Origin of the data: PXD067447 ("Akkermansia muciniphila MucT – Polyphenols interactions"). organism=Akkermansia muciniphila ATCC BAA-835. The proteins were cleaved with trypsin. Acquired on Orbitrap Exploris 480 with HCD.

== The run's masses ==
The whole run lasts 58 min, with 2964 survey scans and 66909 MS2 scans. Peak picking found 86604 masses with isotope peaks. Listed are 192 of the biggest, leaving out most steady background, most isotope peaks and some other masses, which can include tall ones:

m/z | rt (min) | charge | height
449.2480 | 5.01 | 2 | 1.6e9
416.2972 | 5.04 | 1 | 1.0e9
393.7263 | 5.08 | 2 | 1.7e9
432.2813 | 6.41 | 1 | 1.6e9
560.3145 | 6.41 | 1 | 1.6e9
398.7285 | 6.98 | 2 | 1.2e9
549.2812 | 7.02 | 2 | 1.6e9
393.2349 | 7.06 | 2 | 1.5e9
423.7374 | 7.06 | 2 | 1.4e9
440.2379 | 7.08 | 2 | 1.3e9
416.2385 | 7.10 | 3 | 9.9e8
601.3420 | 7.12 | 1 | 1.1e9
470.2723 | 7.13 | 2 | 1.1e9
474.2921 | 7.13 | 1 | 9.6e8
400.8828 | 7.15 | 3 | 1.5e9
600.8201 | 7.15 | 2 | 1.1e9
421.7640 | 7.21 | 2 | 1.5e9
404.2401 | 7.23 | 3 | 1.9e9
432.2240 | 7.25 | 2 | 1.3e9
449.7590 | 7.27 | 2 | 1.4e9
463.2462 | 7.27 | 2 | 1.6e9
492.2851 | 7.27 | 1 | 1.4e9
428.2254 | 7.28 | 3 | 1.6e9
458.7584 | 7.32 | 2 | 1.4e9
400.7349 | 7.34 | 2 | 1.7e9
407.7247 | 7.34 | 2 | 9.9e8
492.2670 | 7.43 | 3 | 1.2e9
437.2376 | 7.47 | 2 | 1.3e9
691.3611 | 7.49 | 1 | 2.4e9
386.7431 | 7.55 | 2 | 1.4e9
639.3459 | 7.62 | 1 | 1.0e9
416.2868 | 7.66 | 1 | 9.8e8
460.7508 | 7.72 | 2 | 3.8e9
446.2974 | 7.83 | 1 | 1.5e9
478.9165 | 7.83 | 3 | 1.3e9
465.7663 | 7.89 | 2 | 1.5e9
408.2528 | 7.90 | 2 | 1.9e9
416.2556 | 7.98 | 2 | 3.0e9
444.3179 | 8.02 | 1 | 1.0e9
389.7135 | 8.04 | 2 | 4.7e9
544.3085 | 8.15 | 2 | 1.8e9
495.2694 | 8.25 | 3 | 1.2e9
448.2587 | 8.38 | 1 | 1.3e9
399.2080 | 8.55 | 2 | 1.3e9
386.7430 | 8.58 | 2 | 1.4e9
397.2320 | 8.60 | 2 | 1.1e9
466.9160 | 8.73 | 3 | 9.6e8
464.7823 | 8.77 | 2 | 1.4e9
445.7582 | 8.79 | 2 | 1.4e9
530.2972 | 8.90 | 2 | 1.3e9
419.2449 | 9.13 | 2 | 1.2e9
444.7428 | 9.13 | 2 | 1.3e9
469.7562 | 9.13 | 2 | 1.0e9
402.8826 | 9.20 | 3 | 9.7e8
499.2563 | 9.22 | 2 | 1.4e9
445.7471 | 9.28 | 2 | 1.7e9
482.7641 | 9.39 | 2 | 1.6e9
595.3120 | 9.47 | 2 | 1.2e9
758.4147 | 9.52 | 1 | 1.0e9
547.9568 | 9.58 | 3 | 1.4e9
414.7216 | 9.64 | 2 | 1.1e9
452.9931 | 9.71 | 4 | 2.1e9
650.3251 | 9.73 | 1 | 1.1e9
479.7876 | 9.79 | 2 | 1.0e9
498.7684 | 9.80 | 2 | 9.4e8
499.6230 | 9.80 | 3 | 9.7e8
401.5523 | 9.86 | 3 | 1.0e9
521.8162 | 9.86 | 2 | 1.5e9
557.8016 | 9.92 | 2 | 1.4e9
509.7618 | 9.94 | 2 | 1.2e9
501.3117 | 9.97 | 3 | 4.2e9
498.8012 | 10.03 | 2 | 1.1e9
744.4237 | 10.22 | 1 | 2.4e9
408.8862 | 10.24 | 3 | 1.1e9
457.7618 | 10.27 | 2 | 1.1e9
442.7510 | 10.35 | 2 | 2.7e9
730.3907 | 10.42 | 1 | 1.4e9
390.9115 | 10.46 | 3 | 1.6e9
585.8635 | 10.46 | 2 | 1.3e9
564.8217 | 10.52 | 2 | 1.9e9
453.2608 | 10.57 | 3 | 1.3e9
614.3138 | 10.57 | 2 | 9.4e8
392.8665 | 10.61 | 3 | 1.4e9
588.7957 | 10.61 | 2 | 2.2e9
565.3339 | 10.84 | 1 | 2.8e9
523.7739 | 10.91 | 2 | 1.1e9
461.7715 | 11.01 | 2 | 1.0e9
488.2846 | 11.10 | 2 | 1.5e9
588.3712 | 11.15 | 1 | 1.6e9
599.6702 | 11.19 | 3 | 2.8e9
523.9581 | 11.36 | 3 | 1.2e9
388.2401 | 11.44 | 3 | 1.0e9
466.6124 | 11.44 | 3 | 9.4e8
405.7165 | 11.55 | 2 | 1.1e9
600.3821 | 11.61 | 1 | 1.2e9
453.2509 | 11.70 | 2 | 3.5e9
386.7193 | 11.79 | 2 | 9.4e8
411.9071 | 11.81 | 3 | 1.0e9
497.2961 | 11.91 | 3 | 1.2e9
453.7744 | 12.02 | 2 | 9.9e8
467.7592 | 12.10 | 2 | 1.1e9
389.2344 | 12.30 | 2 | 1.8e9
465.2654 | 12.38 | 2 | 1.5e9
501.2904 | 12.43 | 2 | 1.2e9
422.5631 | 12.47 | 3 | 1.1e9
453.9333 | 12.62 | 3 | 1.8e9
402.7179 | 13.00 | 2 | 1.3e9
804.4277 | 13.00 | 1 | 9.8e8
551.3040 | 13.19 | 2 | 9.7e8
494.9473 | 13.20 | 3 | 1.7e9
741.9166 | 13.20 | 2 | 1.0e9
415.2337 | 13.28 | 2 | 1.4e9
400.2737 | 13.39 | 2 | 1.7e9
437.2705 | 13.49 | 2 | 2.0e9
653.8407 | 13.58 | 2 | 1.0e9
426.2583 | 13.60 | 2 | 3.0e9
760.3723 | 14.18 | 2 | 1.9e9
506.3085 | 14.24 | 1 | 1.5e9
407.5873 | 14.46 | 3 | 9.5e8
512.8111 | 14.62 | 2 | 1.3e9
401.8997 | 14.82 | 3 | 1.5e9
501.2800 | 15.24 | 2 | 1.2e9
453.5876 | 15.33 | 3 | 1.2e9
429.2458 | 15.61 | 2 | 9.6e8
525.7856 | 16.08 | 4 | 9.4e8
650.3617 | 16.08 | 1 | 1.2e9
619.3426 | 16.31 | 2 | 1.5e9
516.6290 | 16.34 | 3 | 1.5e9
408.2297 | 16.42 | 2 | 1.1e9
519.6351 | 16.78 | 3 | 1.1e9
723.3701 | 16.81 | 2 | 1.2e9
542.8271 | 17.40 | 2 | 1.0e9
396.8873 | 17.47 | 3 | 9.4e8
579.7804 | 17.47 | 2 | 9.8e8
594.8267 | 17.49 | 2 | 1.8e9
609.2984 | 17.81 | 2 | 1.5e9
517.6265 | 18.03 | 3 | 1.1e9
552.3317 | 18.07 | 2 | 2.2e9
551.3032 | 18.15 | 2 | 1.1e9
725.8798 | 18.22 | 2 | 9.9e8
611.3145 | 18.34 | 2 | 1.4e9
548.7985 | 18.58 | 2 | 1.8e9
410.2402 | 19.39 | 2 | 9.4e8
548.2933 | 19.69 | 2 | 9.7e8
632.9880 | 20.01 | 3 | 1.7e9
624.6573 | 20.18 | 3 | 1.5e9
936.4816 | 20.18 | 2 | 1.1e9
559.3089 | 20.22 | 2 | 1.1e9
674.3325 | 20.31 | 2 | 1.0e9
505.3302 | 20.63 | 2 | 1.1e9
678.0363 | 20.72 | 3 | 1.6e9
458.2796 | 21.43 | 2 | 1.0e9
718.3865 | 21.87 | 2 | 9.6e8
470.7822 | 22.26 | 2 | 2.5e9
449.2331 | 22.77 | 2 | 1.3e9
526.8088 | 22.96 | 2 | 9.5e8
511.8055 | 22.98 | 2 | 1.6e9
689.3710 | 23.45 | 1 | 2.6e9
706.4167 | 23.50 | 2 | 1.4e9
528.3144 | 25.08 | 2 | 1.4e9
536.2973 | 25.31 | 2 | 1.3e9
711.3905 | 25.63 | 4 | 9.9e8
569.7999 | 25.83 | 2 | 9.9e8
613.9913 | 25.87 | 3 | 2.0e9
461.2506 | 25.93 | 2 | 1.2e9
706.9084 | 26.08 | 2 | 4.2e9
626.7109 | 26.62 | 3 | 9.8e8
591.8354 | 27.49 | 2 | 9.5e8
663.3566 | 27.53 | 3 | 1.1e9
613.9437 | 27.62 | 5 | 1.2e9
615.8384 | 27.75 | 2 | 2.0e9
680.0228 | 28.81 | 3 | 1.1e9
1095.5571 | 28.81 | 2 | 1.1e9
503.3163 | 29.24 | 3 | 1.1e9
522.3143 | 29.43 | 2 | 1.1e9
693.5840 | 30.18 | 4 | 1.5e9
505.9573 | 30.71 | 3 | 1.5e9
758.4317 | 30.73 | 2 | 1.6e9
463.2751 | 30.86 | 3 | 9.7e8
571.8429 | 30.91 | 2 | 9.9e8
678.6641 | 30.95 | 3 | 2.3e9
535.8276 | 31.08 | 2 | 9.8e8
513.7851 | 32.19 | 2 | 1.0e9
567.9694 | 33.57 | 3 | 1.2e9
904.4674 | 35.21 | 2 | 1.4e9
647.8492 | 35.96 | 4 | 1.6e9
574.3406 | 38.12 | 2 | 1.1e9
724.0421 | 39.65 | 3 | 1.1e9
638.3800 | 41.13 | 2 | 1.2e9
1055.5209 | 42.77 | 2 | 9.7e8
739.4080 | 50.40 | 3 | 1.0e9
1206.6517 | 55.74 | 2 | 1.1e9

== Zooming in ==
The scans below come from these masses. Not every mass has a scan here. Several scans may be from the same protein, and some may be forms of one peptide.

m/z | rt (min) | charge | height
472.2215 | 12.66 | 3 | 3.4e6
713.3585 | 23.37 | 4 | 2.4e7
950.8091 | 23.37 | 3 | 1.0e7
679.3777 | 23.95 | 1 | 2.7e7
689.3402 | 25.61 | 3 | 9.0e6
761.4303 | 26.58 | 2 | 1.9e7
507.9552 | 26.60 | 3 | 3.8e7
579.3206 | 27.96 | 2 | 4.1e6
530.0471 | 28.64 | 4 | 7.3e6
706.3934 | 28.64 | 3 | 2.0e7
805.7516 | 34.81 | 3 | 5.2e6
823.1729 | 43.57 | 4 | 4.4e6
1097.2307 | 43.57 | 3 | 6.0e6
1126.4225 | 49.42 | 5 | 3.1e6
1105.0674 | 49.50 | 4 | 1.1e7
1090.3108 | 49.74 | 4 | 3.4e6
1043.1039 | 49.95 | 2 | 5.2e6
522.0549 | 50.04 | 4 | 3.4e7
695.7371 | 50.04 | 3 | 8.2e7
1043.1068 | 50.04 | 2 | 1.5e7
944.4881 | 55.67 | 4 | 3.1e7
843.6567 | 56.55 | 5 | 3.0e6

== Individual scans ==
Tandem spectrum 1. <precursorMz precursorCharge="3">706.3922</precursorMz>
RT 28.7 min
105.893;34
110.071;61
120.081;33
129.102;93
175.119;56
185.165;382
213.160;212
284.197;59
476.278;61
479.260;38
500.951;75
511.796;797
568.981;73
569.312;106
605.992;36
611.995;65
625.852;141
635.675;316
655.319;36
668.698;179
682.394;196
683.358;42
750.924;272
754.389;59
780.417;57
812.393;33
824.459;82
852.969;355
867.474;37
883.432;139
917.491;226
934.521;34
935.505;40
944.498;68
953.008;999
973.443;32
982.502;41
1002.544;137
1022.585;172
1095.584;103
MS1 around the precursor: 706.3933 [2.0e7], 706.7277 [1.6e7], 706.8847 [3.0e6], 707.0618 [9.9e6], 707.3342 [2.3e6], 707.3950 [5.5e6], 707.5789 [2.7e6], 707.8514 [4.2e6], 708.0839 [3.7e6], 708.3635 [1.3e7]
Hits: {"IVAEGFHLLDAPPQRLNAR": "99%"}
Ion assignments:
ion	m/z
y17^2	953.008
y9^2	511.796
a2	185.165
y15^2	852.969
y17^3	635.675
y13^2	750.924
y16^2	917.491
b2	213.160
y12^2	682.394
y18^3	668.698
y9	1022.585
y11^2	625.852
y18^2	1002.544
y10^2	569.312
b10	1095.584
y14^2	824.459
y17-17^2	944.498
y16^3	611.995
y8^2	476.278
Imm-H	110.071
b7	754.389
b3	284.197
y1	175.119
int HLLD	479.260
b8	867.474
y8-17	934.521
Imm-F	120.081

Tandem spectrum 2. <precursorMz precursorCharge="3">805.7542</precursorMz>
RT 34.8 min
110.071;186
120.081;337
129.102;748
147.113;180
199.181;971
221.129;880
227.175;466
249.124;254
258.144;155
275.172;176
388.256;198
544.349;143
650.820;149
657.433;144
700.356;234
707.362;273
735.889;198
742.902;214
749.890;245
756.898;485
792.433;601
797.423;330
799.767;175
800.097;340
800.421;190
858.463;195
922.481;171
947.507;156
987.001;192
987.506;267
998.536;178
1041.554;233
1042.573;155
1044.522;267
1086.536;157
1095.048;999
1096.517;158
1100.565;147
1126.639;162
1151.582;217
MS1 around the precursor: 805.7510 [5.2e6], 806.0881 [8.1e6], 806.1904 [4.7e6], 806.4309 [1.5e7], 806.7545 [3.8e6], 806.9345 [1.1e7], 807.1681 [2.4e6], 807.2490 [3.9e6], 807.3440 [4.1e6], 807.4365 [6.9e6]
Hits: {"ILTDEEIERQFGPDDLGVIQK": "99%"}
Ion assignments:
ion	m/z
y19^2	1095.048
a2	199.181
y1-18	129.102
b2	227.175
Imm-F	120.081
y18^2	1044.522
y17^2 M+1	987.506
y10	1041.554
y20^2	1151.582
y3	388.256
y17^2	987.001
y1	147.113
y2	275.172
y16^2	922.481
y19-17^2	1086.536
y2-17	258.144
y6	657.433
y5	544.349

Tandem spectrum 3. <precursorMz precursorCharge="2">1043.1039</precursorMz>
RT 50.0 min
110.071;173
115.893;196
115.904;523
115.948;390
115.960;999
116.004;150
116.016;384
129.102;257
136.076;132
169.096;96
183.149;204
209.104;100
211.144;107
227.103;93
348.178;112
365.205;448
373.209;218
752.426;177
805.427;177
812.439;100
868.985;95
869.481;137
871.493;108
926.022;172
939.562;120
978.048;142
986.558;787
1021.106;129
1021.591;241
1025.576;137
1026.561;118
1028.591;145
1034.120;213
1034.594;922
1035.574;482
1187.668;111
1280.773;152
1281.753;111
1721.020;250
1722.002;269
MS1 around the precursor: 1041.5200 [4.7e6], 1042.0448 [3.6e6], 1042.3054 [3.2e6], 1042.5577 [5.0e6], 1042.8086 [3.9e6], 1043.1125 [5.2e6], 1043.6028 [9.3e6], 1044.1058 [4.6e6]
Hits: {"AHRPTLESIAASIRHLLSI": "60%"}
Ion assignments:
ion	m/z
prec-17^2	1034.594
b3	365.205
b7	805.427
b14^2	752.426
Imm-H	110.071
y12	1280.773
b16-17^2 M+1	869.481
b3-17	348.178
b2	209.104
b15-17^2	812.439
b16-17^2	868.985

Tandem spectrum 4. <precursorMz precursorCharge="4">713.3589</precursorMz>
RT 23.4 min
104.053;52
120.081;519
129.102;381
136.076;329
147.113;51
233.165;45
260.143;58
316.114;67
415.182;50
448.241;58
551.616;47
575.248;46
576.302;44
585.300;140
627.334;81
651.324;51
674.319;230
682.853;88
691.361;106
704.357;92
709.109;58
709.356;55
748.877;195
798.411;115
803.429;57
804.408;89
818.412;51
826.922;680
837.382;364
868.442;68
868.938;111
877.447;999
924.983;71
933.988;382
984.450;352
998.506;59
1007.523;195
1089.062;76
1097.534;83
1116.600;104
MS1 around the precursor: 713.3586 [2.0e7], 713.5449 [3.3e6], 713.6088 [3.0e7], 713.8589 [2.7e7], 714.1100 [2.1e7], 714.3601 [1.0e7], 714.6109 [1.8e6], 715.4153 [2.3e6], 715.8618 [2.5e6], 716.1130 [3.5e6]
Hits: {"MKGEEVYFLTGVDQHGQKVQQTAEK": "99%"}
Ion assignments:
ion	m/z
y16^2	877.447
y15^2	826.922
Imm-F	120.081
y17^2	933.988
y1-18	129.102
b7	837.382
b8	984.450
Imm-Y	136.076
b6	674.319
y18^2	1007.523
y13^2	748.877
y16^3	585.300
y14^2	798.411
y16-17^2	868.938
y12^2	691.361
y10	1116.600
y6	704.357
y12-17^2	682.853
b9	1097.534
y11^2	627.334
y19^2	1089.062
y17-18^2	924.983
y16-18^2	868.442
int GEE	316.114
b2	260.143
y4	448.241
y7	803.429
Imm-M	104.053
y15-17^2	818.412
y1	147.113
int GEEV	415.182
y15^3	551.616
b5	575.248
y5	576.302

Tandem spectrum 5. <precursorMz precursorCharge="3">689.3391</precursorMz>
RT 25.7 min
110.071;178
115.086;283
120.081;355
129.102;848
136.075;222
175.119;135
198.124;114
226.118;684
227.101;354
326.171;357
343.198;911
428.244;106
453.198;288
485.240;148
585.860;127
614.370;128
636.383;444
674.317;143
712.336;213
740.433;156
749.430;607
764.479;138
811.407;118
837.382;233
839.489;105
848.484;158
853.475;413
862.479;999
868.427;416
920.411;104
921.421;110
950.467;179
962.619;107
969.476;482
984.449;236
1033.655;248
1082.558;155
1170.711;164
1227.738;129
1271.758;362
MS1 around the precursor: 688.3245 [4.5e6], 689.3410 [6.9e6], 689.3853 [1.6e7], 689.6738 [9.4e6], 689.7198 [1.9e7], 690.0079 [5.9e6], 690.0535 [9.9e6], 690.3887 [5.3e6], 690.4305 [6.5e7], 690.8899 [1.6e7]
Relative to scan 4, the neutral mass is about 784.41 Da lighter. Recurring here: that scan's b6, b7 and b8. Shifted by that mass, divided by the ion's charge: that scan's y16^2 to 485.240 (y9^2 here).
Hits: {"MKGEEVYFLTGVDQHGQK": "90%"}
Ion assignments:
ion	m/z
y1-18	129.102
y9	969.476
y8	868.427
Imm-F	120.081
b8	984.449
b7	837.382
Imm-Y	136.075
y6	712.336
Imm-H	110.071
y10	1082.558
y9^2	485.240
b6	674.317
y7	811.407
Probably mixed in: LLRPANVVVAHTPEPEPQV (3+), giving y3 343.198, b7 764.479, b9 962.619, b10 1033.655, b11 1170.711, b12 1271.758

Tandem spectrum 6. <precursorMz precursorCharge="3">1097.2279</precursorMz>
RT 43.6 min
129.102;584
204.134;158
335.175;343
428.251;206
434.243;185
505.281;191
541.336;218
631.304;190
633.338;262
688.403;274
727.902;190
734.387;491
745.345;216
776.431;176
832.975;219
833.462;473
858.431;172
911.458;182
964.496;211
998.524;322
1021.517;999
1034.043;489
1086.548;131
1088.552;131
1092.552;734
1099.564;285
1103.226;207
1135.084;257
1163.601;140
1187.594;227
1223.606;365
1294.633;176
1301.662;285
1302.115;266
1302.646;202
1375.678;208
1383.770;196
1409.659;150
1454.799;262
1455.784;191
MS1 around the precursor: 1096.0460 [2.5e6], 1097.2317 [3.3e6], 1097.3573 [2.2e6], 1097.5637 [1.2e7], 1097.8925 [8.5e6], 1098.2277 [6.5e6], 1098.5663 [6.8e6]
Hits: {"GLKELFPDRVIDAPISEDAMAGMVTGAAVMGK": "99%"}
Ion assignments:
ion	m/z
y11	1021.517
y12	1092.552
y1-18	129.102
y8	734.387
b19^2	1034.043
y9	833.462
y13	1223.606
y3	335.175
b18^2	998.524
b20^2	1099.564
b6	688.403
y7	633.338
b13	1454.799
b21^2	1135.084
b15^2	832.975
b5	541.336
y10	964.496
b4	428.251
b12	1383.770
y5	505.281
b13^2	727.902
y4	434.243
y14	1294.633
b14^2	776.431
y2	204.134
y15	1409.659
b22^2	1163.601

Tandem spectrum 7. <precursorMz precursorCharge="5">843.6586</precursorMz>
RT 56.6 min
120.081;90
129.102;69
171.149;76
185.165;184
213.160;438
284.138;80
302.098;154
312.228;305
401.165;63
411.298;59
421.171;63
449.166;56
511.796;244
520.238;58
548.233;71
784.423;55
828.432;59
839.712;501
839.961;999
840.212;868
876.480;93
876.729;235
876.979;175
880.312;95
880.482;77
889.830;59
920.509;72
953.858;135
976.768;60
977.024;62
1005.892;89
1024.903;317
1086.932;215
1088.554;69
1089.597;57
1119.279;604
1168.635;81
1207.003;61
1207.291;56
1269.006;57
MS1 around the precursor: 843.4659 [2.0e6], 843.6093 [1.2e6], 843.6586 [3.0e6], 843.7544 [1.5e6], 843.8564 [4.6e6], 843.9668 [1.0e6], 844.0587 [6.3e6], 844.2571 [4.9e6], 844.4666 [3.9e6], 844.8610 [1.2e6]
Hits: {"VLVVGEDFPWGGVTAEVVSRIVAEGFHLLDAPPQRLNAR": "90%"}
Ion assignments:
ion	m/z
y31^3	1119.279
b2	213.160
y29^3	1024.903
b3	312.228
y9^2	511.796
y30^3	1086.932
a2	185.165
int GED	302.098
y26^3	953.858
Imm-F	120.081
y28^3	1005.892
int VGED	401.165
b4	411.298
int GEDF	449.166

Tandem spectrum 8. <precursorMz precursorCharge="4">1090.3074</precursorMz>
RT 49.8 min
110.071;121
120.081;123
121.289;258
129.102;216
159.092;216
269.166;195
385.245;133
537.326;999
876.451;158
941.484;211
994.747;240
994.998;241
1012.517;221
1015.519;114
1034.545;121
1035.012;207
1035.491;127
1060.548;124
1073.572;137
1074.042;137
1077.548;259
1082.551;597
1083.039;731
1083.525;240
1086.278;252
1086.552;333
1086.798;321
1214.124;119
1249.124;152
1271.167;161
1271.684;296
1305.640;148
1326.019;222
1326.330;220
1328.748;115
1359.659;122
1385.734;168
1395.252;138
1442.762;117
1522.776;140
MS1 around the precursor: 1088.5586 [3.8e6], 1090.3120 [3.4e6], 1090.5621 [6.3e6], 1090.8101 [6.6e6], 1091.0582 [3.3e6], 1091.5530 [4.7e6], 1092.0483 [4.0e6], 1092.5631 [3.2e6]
Hits: {"LGITPQEHVNNITGQFLALWDRLGISNDGWASTTDPRHK": "60%"}
Ion assignments:
ion	m/z
y4	537.326
y9	1012.517
Imm-W	159.092
y1-18	129.102
y8	941.484
y4^2	269.166
b25-17^2	1385.734
b8	876.451
b4	385.245
Imm-F	120.081
Imm-H	110.071

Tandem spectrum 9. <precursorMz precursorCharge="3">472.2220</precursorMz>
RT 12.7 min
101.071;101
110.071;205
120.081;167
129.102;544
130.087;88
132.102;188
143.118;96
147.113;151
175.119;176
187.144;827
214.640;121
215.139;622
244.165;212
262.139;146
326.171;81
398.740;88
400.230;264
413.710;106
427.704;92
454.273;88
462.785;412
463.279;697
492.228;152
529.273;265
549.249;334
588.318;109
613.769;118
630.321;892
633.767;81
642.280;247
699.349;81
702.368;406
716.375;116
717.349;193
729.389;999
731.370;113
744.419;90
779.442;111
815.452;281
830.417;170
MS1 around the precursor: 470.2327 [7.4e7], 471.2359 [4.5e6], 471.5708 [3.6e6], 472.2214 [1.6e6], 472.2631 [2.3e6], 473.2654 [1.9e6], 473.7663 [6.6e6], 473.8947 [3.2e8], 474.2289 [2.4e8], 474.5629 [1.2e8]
Hits: {"FFREHHENEGL": "99%"}
Ion assignments:
ion	m/z
b8^2	549.249
b10^2	642.280
Imm-H	110.071
b5	717.349
y1	132.102
Imm-F	120.081
b7^2	492.228
b9^2	613.769
b6^2	427.704
b10-17^2	633.767

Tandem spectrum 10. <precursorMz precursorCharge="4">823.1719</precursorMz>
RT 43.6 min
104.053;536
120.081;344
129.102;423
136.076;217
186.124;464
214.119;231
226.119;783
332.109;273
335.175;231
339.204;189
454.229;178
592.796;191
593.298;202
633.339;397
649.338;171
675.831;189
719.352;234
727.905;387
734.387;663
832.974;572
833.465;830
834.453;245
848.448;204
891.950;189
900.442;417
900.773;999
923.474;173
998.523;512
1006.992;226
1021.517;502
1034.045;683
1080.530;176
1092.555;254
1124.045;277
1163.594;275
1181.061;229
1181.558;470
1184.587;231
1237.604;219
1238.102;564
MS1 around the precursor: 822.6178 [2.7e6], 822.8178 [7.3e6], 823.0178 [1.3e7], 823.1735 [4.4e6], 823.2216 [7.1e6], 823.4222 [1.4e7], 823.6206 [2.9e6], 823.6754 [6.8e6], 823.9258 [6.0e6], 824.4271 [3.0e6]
Same neutral mass as scan 6, in a different charge state and at about the same time. The peaks in common include scan 6's b18^2, b19^2, b22^2, y3, y7, y8, y11 and y12.
Hits: {"GLKELFPDRVIDAPISEDAMAGMVTGAAVMGK": "90%"}
Ion assignments:
ion	m/z
b19^2	1034.045
y8	734.387
b15^2	832.974
Imm-M	104.053
b18^2	998.523
y11	1021.517
y2-18	186.124
y1-18	129.102
y7	633.339
b13^2	727.905
Imm-F	120.081
b22^2	1163.594
int SED	332.109
y12	1092.555
y3	335.175

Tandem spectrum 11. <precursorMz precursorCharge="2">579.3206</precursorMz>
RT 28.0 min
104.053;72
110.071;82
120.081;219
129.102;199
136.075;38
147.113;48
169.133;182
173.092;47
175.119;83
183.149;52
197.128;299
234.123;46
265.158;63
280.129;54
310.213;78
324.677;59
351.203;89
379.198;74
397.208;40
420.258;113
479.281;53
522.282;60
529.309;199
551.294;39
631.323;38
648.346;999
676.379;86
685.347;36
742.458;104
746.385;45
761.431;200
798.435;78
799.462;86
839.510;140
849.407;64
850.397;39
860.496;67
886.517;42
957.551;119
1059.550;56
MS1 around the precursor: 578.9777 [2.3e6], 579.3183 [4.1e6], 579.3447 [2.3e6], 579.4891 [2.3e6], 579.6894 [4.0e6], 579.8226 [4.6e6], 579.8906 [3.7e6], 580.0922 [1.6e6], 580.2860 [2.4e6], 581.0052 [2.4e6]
Hits: {"EAPVIPFGTAR": "99%"}
Ion assignments:
ion	m/z
y6	648.346
int PV	197.128
Imm-F	120.081
y7	761.431
int PV-28	169.133
y9	957.551
y1	175.119
int PVI	310.213
b4-18	379.198
y8	860.496
y6^2	324.677
b3-18	280.129
y9^2	479.281
a2	173.092
b4	397.208
y5	551.294
y6-17	631.323
Probably mixed in: SDFERLTPLFPKER (3+), giving y4 529.309, y5 676.379, b7 849.407, y7 886.517, b9 1059.550

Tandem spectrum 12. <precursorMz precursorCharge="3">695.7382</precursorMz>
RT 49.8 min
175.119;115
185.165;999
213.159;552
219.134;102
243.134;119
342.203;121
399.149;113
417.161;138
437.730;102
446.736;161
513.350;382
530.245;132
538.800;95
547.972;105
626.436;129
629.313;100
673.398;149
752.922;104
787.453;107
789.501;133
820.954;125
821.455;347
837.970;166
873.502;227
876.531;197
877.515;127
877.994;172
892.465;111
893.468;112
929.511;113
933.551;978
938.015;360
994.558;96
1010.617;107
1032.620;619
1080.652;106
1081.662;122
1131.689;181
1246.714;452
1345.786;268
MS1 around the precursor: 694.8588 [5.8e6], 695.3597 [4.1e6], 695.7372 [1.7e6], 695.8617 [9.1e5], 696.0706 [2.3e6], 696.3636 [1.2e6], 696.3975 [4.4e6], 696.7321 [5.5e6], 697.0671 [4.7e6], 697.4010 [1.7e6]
Hits: {"AHRPTLESIAASIRHLLSI": "90%"}
Ion assignments:
ion	m/z
b8^2	446.736
b15^2	820.954
y10 M+1	1081.662
b8 M+1	893.468
b8	892.465
y10	1080.652
y2	219.134
b8-18^2	437.730
b10^2	538.800

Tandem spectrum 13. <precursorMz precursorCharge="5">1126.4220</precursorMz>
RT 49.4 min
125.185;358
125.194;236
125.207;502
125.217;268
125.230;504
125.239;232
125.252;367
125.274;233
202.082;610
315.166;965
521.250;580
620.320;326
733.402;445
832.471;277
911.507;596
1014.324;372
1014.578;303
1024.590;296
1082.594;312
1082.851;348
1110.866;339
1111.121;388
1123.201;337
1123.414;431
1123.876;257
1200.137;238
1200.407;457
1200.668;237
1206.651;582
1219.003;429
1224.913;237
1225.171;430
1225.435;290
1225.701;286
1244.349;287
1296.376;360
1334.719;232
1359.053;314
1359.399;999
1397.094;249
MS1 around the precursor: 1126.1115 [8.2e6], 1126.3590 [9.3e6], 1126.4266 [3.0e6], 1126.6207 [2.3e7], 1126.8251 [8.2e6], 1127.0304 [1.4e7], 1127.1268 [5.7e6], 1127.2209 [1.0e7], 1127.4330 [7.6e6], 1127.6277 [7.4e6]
Hits: none found

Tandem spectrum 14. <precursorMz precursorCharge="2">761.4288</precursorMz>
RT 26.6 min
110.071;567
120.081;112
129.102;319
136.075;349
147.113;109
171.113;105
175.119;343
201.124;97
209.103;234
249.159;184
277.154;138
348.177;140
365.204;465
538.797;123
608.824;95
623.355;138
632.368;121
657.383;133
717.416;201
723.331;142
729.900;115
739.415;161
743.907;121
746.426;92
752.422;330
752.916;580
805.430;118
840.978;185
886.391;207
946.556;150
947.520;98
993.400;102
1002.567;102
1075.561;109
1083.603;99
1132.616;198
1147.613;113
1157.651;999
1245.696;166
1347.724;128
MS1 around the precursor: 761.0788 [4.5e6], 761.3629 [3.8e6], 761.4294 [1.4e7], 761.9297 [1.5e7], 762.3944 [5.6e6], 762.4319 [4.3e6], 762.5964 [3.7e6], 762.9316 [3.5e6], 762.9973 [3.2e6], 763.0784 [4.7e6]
Hits: {"AHRPTLESIAASIR": "90%"}
Ion assignments:
ion	m/z
y11	1157.651
prec-17^2	752.916
Imm-H	110.071
b3	365.204
y1	175.119
prec-18^2	752.422
b2	209.103
y7	717.416
b3-17	348.177
y12^2	657.383
b13	1347.724
b10^2	538.797
b7	805.430
b11	1147.613
int SI	201.124
b12-18^2	608.824

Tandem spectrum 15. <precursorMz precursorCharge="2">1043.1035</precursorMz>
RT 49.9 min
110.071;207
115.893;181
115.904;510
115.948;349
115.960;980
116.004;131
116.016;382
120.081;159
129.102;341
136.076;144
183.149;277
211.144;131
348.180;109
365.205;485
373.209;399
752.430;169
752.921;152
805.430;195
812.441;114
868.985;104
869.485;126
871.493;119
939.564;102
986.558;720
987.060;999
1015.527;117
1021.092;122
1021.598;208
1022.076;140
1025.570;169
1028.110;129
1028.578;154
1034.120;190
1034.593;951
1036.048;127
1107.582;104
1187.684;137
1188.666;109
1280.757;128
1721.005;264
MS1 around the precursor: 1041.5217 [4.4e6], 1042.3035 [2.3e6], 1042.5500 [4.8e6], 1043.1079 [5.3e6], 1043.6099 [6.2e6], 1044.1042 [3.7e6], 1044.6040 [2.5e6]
Against scan 14, the neutral mass is about 563.35 Da heavier. The peaks in common include scan 14's b3 and b7. Shifted by that mass: scan 14's y7 to 1280.757 (y12 here), y11 to 1721.005 (y16 here).
Hits: {"AHRPTLESIAASIRHLLSI": "60%"}
Ion assignments:
ion	m/z
prec-17^2	1034.593
b3	365.205
y16	1721.005
Imm-H	110.071
b7	805.430
b14^2	752.430
y12	1280.757
b16-17^2 M+1	869.485
b15-17^2	812.441
b3-17	348.180
b16-17^2	868.985

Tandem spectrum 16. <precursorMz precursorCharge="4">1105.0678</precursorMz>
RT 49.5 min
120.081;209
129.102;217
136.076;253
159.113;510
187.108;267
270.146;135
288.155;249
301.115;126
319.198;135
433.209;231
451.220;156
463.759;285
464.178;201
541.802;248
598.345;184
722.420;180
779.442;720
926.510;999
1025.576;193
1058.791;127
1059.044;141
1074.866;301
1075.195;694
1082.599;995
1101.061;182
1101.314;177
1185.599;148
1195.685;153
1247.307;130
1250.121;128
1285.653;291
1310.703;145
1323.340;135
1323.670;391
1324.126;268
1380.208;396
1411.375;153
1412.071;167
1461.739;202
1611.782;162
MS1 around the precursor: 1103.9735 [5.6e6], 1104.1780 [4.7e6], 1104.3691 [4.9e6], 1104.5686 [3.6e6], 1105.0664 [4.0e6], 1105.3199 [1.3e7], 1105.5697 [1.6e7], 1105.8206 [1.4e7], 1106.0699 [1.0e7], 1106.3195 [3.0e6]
Hits: {"SVTYIDAIHDAQKDLLTEDRDVFLYGQDIGVFGGAFKATK": "90%"}
Ion assignments:
ion	m/z
y9	926.510
y11	1082.599
y8	779.442
b28^3 M+1	1075.195
a2	159.113
b24^2	1380.208
b28^3	1074.866
y9^2	463.759
b2	187.108
Imm-Y	136.076
b3	288.155
y11^2	541.802
b4-18	433.209
y1-18	129.102
Imm-F	120.081
b25^2	1461.739
int YGQD	464.178
y10	1025.576
y12^2	598.345
y7	722.420
b28^2	1611.782
b4	451.220
y12	1195.685
y32^3	1185.599
y13	1310.703
b3-18	270.146
y3	319.198
b22^2	1250.121
int GQD	301.115

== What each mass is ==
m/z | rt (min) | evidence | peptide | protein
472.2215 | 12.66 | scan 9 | FFREHHENEGL | phosphoglycolate phosphatase (B2UQ20)
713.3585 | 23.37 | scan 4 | MKGEEVYFLTGVDQHGQKVQQTAEK | Methionine--tRNA ligase (B2UPN4)
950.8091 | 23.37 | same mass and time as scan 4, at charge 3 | MKGEEVYFLTGVDQHGQKVQQTAEK | Methionine--tRNA ligase (B2UPN4)
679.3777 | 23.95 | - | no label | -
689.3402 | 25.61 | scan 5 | MKGEEVYFLTGVDQHGQK | Methionine--tRNA ligase (B2UPN4)
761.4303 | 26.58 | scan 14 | AHRPTLESIAASIR | Transketolase central region (B2UQI4)
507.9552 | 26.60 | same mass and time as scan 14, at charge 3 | AHRPTLESIAASIR | Transketolase central region (B2UQI4)
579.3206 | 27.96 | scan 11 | EAPVIPFGTAR | Transketolase central region (B2UQI4)
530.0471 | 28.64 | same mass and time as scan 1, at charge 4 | IVAEGFHLLDAPPQRLNAR | Transketolase central region (B2UQI4)
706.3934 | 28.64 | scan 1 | IVAEGFHLLDAPPQRLNAR | Transketolase central region (B2UQI4)
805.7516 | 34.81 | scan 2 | ILTDEEIERQFGPDDLGVIQK | phosphoglycolate phosphatase (B2UQ20)
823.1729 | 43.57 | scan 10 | GLKELFPDRVIDAPISEDAMAGMVTGAAVMGK | Transketolase central region (B2UQI4)
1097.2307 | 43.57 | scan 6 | GLKELFPDRVIDAPISEDAMAGMVTGAAVMGK | Transketolase central region (B2UQI4)
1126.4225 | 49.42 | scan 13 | no label | -
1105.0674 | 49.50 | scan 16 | SVTYIDAIHDAQKDLLTEDRDVFLYGQDIGVFGGAFKATK | Transketolase central region (B2UQI4)
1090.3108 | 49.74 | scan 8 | LGITPQEHVNNITGQFLALWDRLGISNDGWASTTDPRHK (uncertain) | Methionine--tRNA ligase (B2UPN4), if the peptide is right
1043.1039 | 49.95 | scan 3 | AHRPTLESIAASIRHLLSI (uncertain) | Transketolase central region (B2UQI4), if the peptide is right
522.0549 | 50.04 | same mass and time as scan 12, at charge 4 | AHRPTLESIAASIRHLLSI | Transketolase central region (B2UQI4)
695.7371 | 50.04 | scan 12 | AHRPTLESIAASIRHLLSI | Transketolase central region (B2UQI4)
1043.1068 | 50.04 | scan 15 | AHRPTLESIAASIRHLLSI (uncertain) | Transketolase central region (B2UQI4), if the peptide is right
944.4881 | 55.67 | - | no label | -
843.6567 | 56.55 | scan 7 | VLVVGEDFPWGGVTAEVVSRIVAEGFHLLDAPPQRLNAR | Transketolase central region (B2UQI4)

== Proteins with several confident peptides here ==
- Scans 1, 6, 7, 10, 11, 12, 14 and 16: 7 peptides of Transketolase central region (Amuc_0886, B2UQI4). These scans cover residues 2-73, 184-194, 255-293 and 306-324 of its 324 residues. Scans 3 and 15 may belong here too.
- Scans 2 and 9: 2 peptides of phosphoglycolate phosphatase (Amuc_0718, B2UQ20). These scans cover residues 35-55 and 211-221 of its 221 residues.
- Scans 4 and 5: 2 peptides of Methionine--tRNA ligase (Amuc_2103, B2UPN4). These scans cover residues 50-74 of its 550 residues. Scan 8 may belong here too.